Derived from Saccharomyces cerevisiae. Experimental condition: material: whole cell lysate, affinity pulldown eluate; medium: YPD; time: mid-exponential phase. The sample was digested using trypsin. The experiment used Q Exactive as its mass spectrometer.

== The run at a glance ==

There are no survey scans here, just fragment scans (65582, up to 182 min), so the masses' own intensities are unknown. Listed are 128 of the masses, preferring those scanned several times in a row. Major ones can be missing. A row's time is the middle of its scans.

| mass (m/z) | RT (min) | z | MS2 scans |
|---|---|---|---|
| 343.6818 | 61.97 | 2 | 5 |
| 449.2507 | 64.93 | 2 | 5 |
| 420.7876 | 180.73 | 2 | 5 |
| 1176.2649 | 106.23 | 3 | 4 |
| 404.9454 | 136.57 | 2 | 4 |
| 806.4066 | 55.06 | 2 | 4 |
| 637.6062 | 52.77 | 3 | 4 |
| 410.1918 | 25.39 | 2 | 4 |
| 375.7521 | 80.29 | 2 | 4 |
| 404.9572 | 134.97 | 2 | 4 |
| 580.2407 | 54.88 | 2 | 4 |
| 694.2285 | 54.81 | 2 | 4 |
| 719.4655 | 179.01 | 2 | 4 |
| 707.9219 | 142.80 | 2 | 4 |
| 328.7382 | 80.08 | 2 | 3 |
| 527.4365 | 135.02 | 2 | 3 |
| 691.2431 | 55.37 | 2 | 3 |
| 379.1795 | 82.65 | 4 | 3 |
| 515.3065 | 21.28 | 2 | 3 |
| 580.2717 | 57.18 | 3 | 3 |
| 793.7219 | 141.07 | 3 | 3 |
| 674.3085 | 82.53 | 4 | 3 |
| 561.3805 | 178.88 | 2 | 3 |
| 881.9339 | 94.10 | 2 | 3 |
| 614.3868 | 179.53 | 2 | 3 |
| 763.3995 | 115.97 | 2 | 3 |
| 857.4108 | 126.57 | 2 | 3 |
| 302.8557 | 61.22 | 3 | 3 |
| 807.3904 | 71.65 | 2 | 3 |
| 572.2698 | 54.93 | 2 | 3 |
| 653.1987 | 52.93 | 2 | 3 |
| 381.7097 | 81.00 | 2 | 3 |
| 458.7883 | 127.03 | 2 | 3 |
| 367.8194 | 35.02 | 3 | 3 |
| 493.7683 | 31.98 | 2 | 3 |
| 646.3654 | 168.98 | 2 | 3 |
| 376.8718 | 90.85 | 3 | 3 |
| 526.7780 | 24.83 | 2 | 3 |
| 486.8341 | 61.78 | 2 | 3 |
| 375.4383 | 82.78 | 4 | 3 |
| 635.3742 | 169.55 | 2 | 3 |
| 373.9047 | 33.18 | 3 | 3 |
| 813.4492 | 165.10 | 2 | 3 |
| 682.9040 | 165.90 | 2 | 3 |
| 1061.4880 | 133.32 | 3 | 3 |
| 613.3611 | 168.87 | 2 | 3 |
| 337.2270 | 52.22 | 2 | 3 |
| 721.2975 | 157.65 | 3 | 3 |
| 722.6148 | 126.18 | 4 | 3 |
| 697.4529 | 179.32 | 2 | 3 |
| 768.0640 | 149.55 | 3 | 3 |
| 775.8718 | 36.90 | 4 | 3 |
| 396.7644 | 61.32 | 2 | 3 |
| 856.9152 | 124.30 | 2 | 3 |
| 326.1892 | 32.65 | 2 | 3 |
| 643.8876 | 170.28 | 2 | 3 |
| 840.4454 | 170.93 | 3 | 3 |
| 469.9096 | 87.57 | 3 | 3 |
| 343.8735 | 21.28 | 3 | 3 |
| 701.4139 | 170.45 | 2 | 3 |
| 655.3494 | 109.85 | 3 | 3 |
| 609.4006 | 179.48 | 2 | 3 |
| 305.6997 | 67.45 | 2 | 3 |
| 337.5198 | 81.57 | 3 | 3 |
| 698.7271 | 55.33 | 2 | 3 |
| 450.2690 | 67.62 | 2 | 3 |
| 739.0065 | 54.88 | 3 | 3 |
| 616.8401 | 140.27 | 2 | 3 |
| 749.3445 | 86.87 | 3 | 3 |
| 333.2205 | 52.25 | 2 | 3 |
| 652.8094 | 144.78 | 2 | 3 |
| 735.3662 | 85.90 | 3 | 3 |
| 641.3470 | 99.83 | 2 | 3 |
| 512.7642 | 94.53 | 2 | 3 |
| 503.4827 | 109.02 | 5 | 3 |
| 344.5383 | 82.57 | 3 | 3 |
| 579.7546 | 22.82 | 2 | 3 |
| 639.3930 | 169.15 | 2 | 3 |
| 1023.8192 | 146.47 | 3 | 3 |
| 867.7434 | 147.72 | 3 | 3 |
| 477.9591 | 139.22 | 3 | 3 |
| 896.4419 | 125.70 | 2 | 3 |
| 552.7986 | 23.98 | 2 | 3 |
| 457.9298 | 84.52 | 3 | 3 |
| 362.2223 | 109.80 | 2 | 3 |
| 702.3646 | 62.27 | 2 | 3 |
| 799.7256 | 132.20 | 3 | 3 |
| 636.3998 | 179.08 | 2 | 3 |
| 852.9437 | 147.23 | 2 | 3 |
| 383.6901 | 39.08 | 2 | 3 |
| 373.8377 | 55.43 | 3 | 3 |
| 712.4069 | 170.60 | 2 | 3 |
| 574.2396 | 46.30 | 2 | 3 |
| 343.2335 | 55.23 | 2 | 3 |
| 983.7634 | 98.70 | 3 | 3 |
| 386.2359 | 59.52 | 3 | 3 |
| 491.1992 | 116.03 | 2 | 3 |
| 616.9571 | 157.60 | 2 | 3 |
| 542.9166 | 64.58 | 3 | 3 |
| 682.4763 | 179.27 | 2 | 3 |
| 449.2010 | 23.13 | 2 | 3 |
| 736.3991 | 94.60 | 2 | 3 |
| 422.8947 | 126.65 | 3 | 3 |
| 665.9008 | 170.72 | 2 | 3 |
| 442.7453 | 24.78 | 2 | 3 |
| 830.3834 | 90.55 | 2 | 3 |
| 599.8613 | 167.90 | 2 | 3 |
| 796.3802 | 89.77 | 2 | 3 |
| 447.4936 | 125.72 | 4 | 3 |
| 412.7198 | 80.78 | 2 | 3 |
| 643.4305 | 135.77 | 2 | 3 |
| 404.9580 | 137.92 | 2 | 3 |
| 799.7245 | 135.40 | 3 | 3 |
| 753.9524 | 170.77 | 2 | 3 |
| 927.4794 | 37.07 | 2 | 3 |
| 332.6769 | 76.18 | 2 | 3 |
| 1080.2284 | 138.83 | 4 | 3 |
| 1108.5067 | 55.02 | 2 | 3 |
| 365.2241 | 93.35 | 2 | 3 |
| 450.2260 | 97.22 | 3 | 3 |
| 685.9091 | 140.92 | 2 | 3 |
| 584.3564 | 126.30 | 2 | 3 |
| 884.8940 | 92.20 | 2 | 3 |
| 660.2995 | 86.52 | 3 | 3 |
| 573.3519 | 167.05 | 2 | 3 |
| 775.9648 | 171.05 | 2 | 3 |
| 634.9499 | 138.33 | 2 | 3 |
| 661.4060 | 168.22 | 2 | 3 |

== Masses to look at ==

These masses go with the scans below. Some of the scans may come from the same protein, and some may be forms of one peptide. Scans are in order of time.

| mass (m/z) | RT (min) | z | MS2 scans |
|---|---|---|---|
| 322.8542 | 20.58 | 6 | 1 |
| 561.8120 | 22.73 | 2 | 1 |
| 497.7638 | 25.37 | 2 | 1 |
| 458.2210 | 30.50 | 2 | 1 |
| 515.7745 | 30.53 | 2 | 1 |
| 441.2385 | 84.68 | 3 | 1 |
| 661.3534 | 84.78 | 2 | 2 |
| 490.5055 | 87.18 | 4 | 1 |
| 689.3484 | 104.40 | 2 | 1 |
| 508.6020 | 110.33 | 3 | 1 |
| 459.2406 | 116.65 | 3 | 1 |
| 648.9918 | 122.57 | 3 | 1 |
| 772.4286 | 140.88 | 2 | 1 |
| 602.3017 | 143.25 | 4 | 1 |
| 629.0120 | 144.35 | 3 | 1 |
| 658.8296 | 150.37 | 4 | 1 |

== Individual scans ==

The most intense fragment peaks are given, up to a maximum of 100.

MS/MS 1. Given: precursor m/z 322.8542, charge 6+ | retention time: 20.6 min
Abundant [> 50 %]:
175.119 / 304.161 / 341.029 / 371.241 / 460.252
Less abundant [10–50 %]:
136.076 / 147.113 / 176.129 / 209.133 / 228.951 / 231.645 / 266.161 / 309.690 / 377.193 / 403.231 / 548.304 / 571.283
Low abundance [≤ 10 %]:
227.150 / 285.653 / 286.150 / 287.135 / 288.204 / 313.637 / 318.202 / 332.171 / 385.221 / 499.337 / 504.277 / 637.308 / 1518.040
Peptide matches: no reliable match

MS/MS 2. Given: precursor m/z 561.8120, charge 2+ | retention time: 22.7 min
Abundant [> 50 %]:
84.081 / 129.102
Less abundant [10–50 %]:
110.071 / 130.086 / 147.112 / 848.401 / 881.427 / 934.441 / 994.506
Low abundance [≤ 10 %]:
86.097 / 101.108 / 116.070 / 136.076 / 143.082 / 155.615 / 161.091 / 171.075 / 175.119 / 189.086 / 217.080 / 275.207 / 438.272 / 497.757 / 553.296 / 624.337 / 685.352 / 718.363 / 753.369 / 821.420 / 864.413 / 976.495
Peptide matches:
  KLQEDAYKK (prob. 99%)
Source protein: UBX domain-containing protein 2 (UBX2, Q04228)
Peak assignments: {"147.112": "y1", "275.207": "y2", "438.272": "y3", "624.337": "y5", "753.369": "y6", "881.427": "y7", "994.506": "y8", "497.757": "y8++", "685.352": "b6", "848.401": "b7", "976.495": "b8", "129.102": "y1-H2O", "130.086": "y1-NH3", "864.413": "y7-NH3", "101.108": "a1", "553.296": "precursor-NH3++", "84.081": "Imm-K-NH3", "86.097": "Imm-L/I", "136.076": "Imm-Y"}

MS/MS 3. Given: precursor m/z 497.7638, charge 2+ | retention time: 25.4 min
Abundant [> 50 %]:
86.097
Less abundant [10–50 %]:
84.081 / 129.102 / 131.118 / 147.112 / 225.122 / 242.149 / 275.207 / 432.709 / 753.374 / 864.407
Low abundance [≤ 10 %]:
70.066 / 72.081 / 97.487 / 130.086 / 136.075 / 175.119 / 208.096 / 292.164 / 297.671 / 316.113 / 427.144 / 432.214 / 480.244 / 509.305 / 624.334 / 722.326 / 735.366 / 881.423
Against scan 2, this peptide measures about 128.10 Da lighter. Recurring here: scan 2's y1, y2, y5 and y6.
Peptide matches:
  LQEDAYKK (prob. 99%)
Source protein: UBX domain-containing protein 2 (UBX2, Q04228)
Peak assignments: {"147.112": "y1", "275.207": "y2", "509.305": "y4", "624.334": "y5", "753.374": "y6", "242.149": "b2", "129.102": "y1-H2O", "130.086": "y1-NH3", "735.366": "y6-H2O", "864.407": "y7-NH3", "432.214": "y7-H2O++", "432.709": "y7-NH3++", "225.122": "b2-NH3", "292.164": "YK internal", "316.113": "EDA internal", "84.081": "Imm-K-NH3", "86.097": "Imm-L/I", "136.075": "Imm-Y"}

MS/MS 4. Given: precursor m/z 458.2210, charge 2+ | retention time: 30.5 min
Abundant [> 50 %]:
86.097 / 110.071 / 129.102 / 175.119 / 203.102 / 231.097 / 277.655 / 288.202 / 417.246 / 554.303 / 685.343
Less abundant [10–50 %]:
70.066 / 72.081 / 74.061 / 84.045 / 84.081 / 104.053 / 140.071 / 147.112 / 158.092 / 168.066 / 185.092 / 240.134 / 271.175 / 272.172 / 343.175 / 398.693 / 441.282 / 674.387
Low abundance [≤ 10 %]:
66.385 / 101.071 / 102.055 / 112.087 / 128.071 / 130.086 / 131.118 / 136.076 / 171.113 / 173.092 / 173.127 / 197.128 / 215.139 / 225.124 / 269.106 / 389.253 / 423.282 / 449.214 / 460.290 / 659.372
Peptide matches:
  TEMHELR (prob. 99%)
Source protein: UBX domain-containing protein 2 (UBX2, Q04228)
Peak assignments: {"175.119": "y1", "288.202": "y2", "417.246": "y3", "554.303": "y4", "277.655": "y4++", "685.343": "y5", "343.175": "y5++", "231.097": "b2", "158.092": "y1-NH3", "271.175": "y2-NH3", "398.693": "y6-H2O++", "74.061": "a1", "203.102": "a2", "449.214": "precursor-H2O++", "269.106": "MH internal", "84.045": "Imm-E-H2O", "86.097": "Imm-L/I", "102.055": "Imm-E", "104.053": "Imm-M", "110.071": "Imm-H", "112.087": "Imm-R-NH3"}

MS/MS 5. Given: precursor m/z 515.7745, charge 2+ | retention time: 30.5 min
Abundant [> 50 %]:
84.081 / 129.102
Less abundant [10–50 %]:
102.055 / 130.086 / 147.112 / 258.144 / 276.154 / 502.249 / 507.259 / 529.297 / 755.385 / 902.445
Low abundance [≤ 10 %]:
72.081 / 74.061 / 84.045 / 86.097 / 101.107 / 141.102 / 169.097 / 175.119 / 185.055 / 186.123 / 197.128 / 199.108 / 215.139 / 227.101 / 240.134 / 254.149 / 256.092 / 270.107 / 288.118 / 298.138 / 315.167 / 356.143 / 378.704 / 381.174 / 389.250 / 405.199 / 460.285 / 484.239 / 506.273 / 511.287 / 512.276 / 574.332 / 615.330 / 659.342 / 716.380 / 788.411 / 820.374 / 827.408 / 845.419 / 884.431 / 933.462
Peptide matches:
  KGETLPEEK (prob. 99%)
Source protein: Lysine--tRNA ligase, cytoplasmic (KRS1, P15180)
Peak assignments: {"147.112": "y1", "276.154": "y2", "405.199": "y3", "502.249": "y4", "615.330": "y5", "716.380": "y6", "845.419": "y7", "902.445": "y8", "186.123": "b2", "315.167": "b3", "529.297": "b5", "755.385": "b7", "884.431": "b8", "129.102": "y1-H2O", "130.086": "y1-NH3", "258.144": "y2-H2O", "484.239": "y4-H2O", "827.408": "y7-H2O", "169.097": "b2-NH3", "298.138": "b3-NH3", "511.287": "b5-H2O", "512.276": "b5-NH3", "101.107": "a1", "507.259": "precursor-NH3++", "197.128": "TL-H2O internal", "199.108": "PE-CO internal", "215.139": "TL internal", "227.101": "PE internal", "270.107": "GET-H2O internal", "288.118": "GET internal", "356.143": "PEE internal", "74.061": "Imm-T", "84.045": "Imm-E-H2O", "84.081": "Imm-K-NH3", "86.097": "Imm-L/I", "102.055": "Imm-E"}

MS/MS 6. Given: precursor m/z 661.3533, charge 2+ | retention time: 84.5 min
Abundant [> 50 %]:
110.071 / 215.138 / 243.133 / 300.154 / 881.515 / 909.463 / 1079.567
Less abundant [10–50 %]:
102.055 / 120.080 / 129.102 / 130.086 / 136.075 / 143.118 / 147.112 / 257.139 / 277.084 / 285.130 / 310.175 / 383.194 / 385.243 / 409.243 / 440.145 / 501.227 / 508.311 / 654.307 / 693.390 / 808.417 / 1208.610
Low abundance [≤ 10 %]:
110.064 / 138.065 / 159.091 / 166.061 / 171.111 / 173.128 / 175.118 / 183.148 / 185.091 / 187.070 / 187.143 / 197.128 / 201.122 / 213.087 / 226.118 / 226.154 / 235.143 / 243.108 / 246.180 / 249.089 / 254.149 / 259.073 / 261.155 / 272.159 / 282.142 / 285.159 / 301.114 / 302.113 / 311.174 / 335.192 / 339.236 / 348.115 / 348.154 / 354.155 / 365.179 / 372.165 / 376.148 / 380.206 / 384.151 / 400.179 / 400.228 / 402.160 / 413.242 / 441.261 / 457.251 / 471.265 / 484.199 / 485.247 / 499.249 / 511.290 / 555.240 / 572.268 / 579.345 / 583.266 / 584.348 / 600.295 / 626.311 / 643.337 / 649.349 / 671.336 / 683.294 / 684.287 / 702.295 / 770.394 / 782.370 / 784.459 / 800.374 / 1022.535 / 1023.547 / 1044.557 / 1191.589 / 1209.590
Peptide matches:
  IEGLTDNAVVYK (prob. 99%)
Source protein: ER-derived vesicles protein ERV29 (ERV29, P53337)
Peak assignments: {"147.112": "y1", "310.175": "y2", "409.243": "y3", "508.311": "y4", "579.345": "y5", "693.390": "y6", "808.417": "y7", "909.463": "y8", "1079.567": "y10", "1208.610": "y11", "243.133": "b2", "300.154": "b3", "129.102": "y1-H2O", "130.086": "y1-NH3", "1191.589": "y11-NH3", "282.142": "b3-H2O", "215.138": "a2", "272.159": "a3", "143.118": "GL-CO internal", "171.111": "GL internal", "187.070": "EG internal", "301.114": "DNA internal", "400.179": "DNAV internal", "402.160": "TDNA internal", "102.055": "Imm-E", "136.075": "Imm-Y"}

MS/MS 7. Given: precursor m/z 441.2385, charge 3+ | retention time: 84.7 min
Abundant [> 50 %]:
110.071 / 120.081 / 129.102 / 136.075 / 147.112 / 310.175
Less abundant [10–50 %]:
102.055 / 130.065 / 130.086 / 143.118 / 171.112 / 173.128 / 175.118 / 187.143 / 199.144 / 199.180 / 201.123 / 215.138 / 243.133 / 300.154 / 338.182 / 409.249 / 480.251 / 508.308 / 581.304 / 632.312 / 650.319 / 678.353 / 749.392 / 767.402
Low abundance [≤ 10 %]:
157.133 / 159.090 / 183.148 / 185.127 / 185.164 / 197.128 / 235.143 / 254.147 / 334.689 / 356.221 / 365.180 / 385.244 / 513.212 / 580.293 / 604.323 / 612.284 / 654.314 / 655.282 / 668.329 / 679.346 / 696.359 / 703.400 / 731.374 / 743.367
The same neutral mass as scan 6, at another charge and at about the same time. Recurring here: scan 6's b2, b3, y1, y2, y3 and y4.
Peptide matches:
  IEGLTDNAVVYK (prob. 99%)
Source protein: ER-derived vesicles protein ERV29 (ERV29, P53337)
Peak assignments: {"147.112": "y1", "310.175": "y2", "409.249": "y3", "508.308": "y4", "243.133": "b2", "300.154": "b3", "129.102": "y1-H2O", "130.086": "y1-NH3", "215.138": "a2", "102.055": "Imm-E", "136.075": "Imm-Y"}

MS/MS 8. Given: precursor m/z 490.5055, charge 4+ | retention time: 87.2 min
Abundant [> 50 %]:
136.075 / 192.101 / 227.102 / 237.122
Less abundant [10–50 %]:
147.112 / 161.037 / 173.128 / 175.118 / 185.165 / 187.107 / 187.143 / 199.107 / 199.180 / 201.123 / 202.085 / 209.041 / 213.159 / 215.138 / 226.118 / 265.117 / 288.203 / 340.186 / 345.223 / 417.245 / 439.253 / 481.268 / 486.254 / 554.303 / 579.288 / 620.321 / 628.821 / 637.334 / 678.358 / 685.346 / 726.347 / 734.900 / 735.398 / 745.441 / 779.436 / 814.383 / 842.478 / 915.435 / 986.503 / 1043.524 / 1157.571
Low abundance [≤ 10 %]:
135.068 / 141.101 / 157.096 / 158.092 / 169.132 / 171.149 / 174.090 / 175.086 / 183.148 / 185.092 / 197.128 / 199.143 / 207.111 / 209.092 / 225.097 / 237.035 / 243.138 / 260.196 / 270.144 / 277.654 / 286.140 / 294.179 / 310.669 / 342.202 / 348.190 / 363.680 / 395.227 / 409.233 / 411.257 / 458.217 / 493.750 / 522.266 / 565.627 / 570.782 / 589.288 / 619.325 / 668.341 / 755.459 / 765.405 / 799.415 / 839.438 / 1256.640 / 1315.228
Compared with scan 4, the neutral mass is about 1043.57 Da heavier. Shared peaks include scan 4's y1, y2, y3, y4, y4++ and y5.
Peptide matches:
  YTPELVVNKTEMHELR (prob. 99%)
Source protein: UBX domain-containing protein 2 (UBX2, Q04228)
Peak assignments: {"175.118": "y1", "288.203": "y2", "417.245": "y3", "554.303": "y4", "277.654": "y4++", "685.346": "y5", "814.383": "y6", "915.435": "y7", "458.217": "y7++", "1043.524": "y8", "522.266": "y8++", "1157.571": "y9", "579.288": "y9++", "1256.640": "y10", "628.821": "y10++", "678.358": "y11++", "734.900": "y12++", "799.415": "y13++", "565.627": "y14+++", "265.117": "b2", "158.092": "y1-NH3", "570.782": "y9-NH3++", "839.438": "y14-NH3++", "237.122": "a2", "486.254": "precursor-NH3++++", "171.149": "VV-CO internal", "185.165": "LV-CO internal", "199.107": "TP internal", "199.143": "VV internal", "209.092": "PE-H2O internal", "213.159": "LV internal", "227.102": "PE internal", "340.186": "PEL internal", "342.202": "ELV internal", "439.253": "PELV internal", "136.075": "Imm-Y", "735.398": "y12++ iso1"}

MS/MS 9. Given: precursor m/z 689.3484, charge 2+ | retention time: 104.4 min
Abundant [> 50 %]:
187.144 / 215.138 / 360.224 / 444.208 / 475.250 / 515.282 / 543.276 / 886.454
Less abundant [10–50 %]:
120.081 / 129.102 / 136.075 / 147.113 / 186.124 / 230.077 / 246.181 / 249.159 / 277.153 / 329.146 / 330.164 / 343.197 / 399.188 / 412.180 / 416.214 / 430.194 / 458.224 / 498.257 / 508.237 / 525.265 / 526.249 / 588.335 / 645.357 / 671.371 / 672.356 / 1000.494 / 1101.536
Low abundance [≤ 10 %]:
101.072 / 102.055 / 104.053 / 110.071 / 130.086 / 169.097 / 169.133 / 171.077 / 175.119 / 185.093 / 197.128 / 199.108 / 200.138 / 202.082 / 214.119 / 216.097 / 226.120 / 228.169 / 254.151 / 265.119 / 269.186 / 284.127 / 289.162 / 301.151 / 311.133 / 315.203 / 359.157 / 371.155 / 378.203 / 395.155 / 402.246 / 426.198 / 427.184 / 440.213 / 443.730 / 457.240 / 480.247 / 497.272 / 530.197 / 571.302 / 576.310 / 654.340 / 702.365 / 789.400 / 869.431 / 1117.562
Peptide matches:
  IYTNPSNWLNR (prob. 99%)
Source protein: Cytoplasmic tRNA 2-thiolation protein 2 (NCS2, P53923)
Peak assignments: {"175.119": "y1", "289.162": "y2", "402.246": "y3", "702.365": "y5", "789.400": "y6", "886.454": "y7", "443.730": "y7++", "1000.494": "y8", "1101.536": "y9", "277.153": "b2", "378.203": "b3", "571.302": "y4-NH3", "869.431": "y7-NH3", "249.159": "a2", "136.075": "Imm-Y"}

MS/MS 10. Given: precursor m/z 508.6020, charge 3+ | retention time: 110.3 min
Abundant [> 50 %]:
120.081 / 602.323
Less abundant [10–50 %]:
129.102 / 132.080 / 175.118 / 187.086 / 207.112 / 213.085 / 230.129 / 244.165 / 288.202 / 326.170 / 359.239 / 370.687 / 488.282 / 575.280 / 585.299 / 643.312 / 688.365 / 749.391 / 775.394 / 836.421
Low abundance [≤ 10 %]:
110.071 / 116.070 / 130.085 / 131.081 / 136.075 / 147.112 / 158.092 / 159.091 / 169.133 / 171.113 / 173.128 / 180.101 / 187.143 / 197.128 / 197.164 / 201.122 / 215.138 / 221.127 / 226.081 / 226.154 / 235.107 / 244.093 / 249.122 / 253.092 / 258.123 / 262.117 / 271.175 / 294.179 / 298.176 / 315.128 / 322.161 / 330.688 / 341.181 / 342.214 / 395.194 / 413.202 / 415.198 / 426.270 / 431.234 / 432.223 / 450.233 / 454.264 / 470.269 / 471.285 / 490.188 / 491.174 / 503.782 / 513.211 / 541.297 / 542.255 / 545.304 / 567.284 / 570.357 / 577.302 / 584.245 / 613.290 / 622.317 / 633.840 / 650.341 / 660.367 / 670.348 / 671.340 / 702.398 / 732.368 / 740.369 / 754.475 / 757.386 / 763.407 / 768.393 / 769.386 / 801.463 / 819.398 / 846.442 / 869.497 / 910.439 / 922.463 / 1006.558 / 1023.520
Peptide matches:
  SFKPDISFNEALR (prob. 99%)
Source protein: UBX domain-containing protein 2 (UBX2, Q04228)
Peak assignments: {"175.118": "y1", "288.202": "y2", "359.239": "y3", "488.282": "y4", "602.323": "y5", "749.391": "y6", "836.421": "y7", "235.107": "b2", "575.280": "b5", "688.365": "b6", "775.394": "b7", "922.463": "b8", "158.092": "y1-NH3", "271.175": "y2-NH3", "342.214": "y3-NH3", "470.269": "y4-H2O", "585.299": "y5-NH3", "732.368": "y6-NH3", "819.398": "y7-NH3", "670.348": "b6-H2O", "671.340": "b6-NH3", "757.386": "b7-H2O", "207.112": "a2", "660.367": "a6", "173.128": "IS-CO internal", "201.122": "IS internal", "213.085": "PD internal", "226.081": "NE-H2O internal", "226.154": "KP internal", "244.093": "NE internal", "262.117": "FN internal", "315.128": "NEA internal", "326.170": "PDI internal", "341.181": "KPD internal", "413.202": "PDIS internal", "454.264": "KPDI internal", "120.081": "Imm-F"}

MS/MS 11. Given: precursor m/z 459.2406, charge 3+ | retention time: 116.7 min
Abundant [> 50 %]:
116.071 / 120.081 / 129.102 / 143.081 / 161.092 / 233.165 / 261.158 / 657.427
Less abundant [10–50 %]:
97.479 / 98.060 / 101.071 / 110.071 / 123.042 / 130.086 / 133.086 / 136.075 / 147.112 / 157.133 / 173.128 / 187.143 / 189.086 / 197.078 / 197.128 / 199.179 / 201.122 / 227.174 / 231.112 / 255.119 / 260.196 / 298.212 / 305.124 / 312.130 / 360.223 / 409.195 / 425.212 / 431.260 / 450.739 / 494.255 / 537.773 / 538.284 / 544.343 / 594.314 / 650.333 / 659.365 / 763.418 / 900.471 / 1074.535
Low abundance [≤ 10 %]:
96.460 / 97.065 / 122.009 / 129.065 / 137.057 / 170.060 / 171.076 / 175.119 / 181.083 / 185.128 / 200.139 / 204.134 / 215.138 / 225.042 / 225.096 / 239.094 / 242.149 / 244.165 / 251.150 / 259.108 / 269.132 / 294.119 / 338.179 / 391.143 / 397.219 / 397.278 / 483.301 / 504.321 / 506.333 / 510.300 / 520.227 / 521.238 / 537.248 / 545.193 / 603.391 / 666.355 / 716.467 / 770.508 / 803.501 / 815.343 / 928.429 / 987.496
Peptide matches:
  STISSHLIQC(+45.99)LK (prob. 99%)
Source protein: 6-phosphofructo-2-kinase 2 (PFK27, Q12471)
Peak assignments: {"147.112": "y1", "260.196": "y2", "409.195": "y3", "537.248": "y4", "269.132": "y4++", "650.333": "y5", "763.418": "y6", "900.471": "y7", "450.739": "y7++", "987.496": "y8", "494.255": "y8++", "1074.535": "y9", "537.773": "y9++", "594.314": "y10++", "189.086": "b2", "129.102": "y1-H2O", "130.086": "y1-NH3", "520.227": "y4-NH3", "171.076": "b2-H2O", "161.092": "a2", "294.119": "SSH-H2O internal", "312.130": "SSH internal", "338.179": "SHL internal", "391.143": "IQC(+45.99) internal", "425.212": "ISSH internal", "101.071": "Imm-Q", "110.071": "Imm-H"}

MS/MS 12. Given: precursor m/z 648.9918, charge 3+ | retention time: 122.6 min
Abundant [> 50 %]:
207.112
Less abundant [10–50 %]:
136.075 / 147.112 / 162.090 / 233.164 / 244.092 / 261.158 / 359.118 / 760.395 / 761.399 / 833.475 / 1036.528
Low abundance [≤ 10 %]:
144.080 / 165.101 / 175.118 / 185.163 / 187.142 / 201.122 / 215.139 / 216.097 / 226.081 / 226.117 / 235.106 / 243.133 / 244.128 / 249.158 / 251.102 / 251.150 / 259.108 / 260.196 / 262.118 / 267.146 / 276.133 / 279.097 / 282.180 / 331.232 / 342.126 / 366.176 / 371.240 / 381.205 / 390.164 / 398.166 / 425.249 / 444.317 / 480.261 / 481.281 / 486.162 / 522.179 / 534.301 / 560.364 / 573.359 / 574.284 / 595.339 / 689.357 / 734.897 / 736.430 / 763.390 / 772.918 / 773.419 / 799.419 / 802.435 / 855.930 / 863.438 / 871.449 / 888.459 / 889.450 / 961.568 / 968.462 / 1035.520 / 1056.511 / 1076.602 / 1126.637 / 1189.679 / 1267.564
Peptide matches:
  SFNEDYLDKPYELAIK (prob. 99%)
Source protein: 6-phosphofructo-2-kinase 2 (PFK27, Q12471)
Peak assignments: {"147.112": "y1", "260.196": "y2", "331.232": "y3", "444.317": "y4", "573.359": "y5", "736.430": "y6", "833.475": "y7", "961.568": "y8", "481.281": "y8++", "1076.602": "y9", "1189.679": "y10", "595.339": "y10++", "855.930": "y14++", "235.106": "b2", "207.112": "a2", "215.139": "EL-CO internal", "216.097": "NE-CO internal", "226.081": "NE-H2O internal", "243.133": "EL internal", "244.092": "NE internal", "244.128": "DK internal", "251.102": "DY-CO internal", "262.118": "FN internal", "279.097": "DY internal", "359.118": "NED internal", "390.164": "PYE internal", "522.179": "NEDY internal", "574.284": "PYELA internal", "136.075": "Imm-Y"}

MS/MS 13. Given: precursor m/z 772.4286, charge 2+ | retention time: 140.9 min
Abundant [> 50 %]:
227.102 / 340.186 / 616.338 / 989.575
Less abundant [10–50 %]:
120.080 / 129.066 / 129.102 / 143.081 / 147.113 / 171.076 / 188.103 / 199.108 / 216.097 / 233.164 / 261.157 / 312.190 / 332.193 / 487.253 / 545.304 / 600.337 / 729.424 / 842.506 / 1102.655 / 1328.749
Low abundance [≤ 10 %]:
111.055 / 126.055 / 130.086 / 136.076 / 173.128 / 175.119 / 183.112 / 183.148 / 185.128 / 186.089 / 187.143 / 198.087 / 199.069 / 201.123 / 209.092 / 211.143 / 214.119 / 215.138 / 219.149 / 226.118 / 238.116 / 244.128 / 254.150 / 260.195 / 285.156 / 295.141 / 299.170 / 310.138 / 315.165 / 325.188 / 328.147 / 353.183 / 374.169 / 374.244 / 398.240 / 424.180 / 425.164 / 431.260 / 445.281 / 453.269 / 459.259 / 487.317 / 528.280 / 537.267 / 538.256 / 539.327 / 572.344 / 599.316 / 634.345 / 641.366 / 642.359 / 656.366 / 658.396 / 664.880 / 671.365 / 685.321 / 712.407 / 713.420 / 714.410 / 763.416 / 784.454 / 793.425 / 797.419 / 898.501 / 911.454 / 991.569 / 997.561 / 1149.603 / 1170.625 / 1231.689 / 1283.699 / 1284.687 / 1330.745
Peptide matches:
  NTPEIFLIANVANK (prob. 99%)
Source protein: UBX domain-containing protein 2 (UBX2, Q04228)
Peak assignments: {"147.113": "y1", "261.157": "y2", "332.193": "y3", "431.260": "y4", "545.304": "y5", "616.338": "y6", "729.424": "y7", "842.506": "y8", "989.575": "y9", "1102.655": "y10", "1231.689": "y11", "1328.749": "y12", "664.880": "y12++", "216.097": "b2", "1283.699": "b12", "129.102": "y1-H2O", "130.086": "y1-NH3", "244.128": "y2-NH3", "315.165": "y3-NH3", "528.280": "y5-NH3", "599.316": "y6-NH3", "712.407": "y7-NH3", "656.366": "y12-NH3++", "198.087": "b2-H2O", "199.069": "b2-NH3", "295.141": "b3-H2O", "424.180": "b4-H2O", "425.164": "b4-NH3", "537.267": "b5-H2O", "538.256": "b5-NH3", "685.321": "b6-NH3", "797.419": "b7-H2O", "188.103": "a2", "285.156": "a3", "763.416": "precursor-H2O++", "185.128": "IA internal", "186.089": "AN internal", "199.108": "TP internal", "209.092": "PE-H2O internal", "214.119": "NV internal", "227.102": "PE internal", "299.170": "IAN internal", "310.138": "TPE-H2O internal", "328.147": "TPE internal", "340.186": "PEI internal", "374.244": "IFL internal", "398.240": "IANV internal", "445.281": "FLIA internal", "487.253": "PEIF internal", "600.337": "PEIFL internal", "713.420": "PEIFLI internal", "120.080": "Imm-F"}

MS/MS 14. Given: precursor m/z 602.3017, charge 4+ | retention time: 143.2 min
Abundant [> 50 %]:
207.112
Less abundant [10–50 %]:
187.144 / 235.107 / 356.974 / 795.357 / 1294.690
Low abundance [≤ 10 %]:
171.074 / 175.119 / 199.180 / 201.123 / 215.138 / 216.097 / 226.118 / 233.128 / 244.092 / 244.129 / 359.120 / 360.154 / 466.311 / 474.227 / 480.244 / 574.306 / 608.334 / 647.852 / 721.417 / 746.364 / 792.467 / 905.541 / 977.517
Against scan 12, the neutral mass is about 461.22 Da heavier. The peaks in common include scan 12's b2. Shifted by that mass: that scan's y1 to 608.334 (y5 here), y2 to 721.417 (y6 here), y3 to 792.467 (y7 here), y4 to 905.541 (y8 here), y7 to 1294.690 (y11 here).
Peptide matches:
  SFNEDYLDKPYELAIKDFAK (prob. 90%)
Source protein: 6-phosphofructo-2-kinase 2 (PFK27, Q12471)
Peak assignments: {"480.244": "y4", "608.334": "y5", "721.417": "y6", "792.467": "y7", "905.541": "y8", "1294.690": "y11", "647.852": "y11++", "235.107": "b2", "201.123": "y2-NH3", "207.112": "a2", "216.097": "NE-CO internal", "244.092": "NE internal", "244.129": "DK internal", "359.120": "NED internal"}

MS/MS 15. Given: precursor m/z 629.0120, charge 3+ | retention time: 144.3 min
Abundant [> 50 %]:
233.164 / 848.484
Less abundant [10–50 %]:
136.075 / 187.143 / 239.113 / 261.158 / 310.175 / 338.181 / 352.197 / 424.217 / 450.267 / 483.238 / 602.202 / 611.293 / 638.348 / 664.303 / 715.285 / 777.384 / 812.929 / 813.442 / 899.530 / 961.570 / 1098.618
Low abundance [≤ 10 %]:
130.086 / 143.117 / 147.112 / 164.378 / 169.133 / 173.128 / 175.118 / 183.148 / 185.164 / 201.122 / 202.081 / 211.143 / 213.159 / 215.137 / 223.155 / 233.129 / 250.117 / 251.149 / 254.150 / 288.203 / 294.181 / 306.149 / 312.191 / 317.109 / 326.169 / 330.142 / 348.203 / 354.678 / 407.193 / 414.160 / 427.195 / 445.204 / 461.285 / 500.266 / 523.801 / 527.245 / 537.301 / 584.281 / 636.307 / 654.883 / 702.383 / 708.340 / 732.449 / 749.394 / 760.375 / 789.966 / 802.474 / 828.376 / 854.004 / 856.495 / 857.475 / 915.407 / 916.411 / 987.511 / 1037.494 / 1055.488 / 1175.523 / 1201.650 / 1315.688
Peptide matches:
  FISNDPLHLPITLNYK (prob. 99%)
Source protein: 6-phosphofructo-2-kinase 2 (PFK27, Q12471)
Peak assignments: {"147.112": "y1", "310.175": "y2", "424.217": "y3", "537.301": "y4", "638.348": "y5", "848.484": "y7", "961.570": "y8", "1098.618": "y9", "654.883": "y11++", "812.929": "y14++", "261.158": "b2", "130.086": "y1-NH3", "407.193": "y3-NH3", "445.204": "b4-NH3", "233.164": "a2", "294.181": "PIT-H2O internal", "312.191": "PIT internal", "317.109": "SND internal", "326.169": "DPL internal", "348.203": "PLH internal", "414.160": "SNDP internal", "461.285": "PLHL internal", "702.383": "PITLNY internal", "136.075": "Imm-Y"}

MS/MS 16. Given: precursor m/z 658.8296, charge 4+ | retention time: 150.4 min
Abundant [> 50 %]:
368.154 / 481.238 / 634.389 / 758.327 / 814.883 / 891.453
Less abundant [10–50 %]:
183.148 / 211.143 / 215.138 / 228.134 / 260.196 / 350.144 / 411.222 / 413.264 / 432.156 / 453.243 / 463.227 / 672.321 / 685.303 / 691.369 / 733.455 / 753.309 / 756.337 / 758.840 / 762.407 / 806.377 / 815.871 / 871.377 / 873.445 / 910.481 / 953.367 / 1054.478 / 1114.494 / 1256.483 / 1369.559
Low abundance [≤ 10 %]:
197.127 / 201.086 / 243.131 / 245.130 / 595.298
Peptide matches:
  ETHIPLAEILGDTKDKDAFC(+45.99)ELK (prob. 99%)
Source protein: UBX domain-containing protein 2 (UBX2, Q04228)
Peak assignments: {"260.196": "y2", "685.303": "y5", "756.337": "y6", "871.377": "y7", "1114.494": "y9", "672.321": "y11++", "814.883": "y14++", "368.154": "b3", "481.238": "b4", "691.369": "b6", "762.407": "b7", "891.453": "b8", "806.377": "y14-NH3++", "350.144": "b3-H2O", "463.227": "b4-H2O", "873.445": "b8-H2O", "453.243": "a4", "183.148": "IP-CO internal", "201.086": "AE internal", "211.143": "IP internal", "215.138": "EI-CO internal", "243.131": "EI internal", "411.222": "PLAE internal"}

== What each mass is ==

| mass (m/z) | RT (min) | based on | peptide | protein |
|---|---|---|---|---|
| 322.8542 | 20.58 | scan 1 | no label | - |
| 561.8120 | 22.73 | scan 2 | KLQEDAYKK | UBX2 |
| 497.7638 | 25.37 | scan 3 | LQEDAYKK | UBX2 |
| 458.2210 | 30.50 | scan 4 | TEMHELR | UBX2 |
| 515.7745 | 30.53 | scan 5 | KGETLPEEK | KRS1 |
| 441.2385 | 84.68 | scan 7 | IEGLTDNAVVYK | ERV29 |
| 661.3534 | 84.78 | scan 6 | IEGLTDNAVVYK | ERV29 |
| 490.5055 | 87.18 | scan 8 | YTPELVVNKTEMHELR | UBX2 |
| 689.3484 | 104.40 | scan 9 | IYTNPSNWLNR | NCS2 |
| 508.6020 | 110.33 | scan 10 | SFKPDISFNEALR | UBX2 |
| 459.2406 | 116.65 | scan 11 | STISSHLIQC(+45.99)LK | PFK27 |
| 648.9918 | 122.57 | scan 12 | SFNEDYLDKPYELAIK | PFK27 |
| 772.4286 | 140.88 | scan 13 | NTPEIFLIANVANK | UBX2 |
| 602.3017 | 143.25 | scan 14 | SFNEDYLDKPYELAIKDFAK | PFK27 |
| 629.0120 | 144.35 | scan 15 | FISNDPLHLPITLNYK | PFK27 |
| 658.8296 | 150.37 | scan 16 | ETHIPLAEILGDTKDKDAFC(+45.99)ELK | UBX2 |

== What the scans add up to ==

- Scans 2, 3, 4, 8, 10, 13 and 16: 7 peptides of UBX domain-containing protein 2 (UBX2, Q04228). These scans cover residues 190-225, 301-314, 351-366 and 373-381 of its 584 residues.
- Scans 11, 12, 14 and 15: 4 peptides of 6-phosphofructo-2-kinase 2 (PFK27, Q12471). These scans cover residues 66-81, 110-121 and 249-268 of its 397 residues.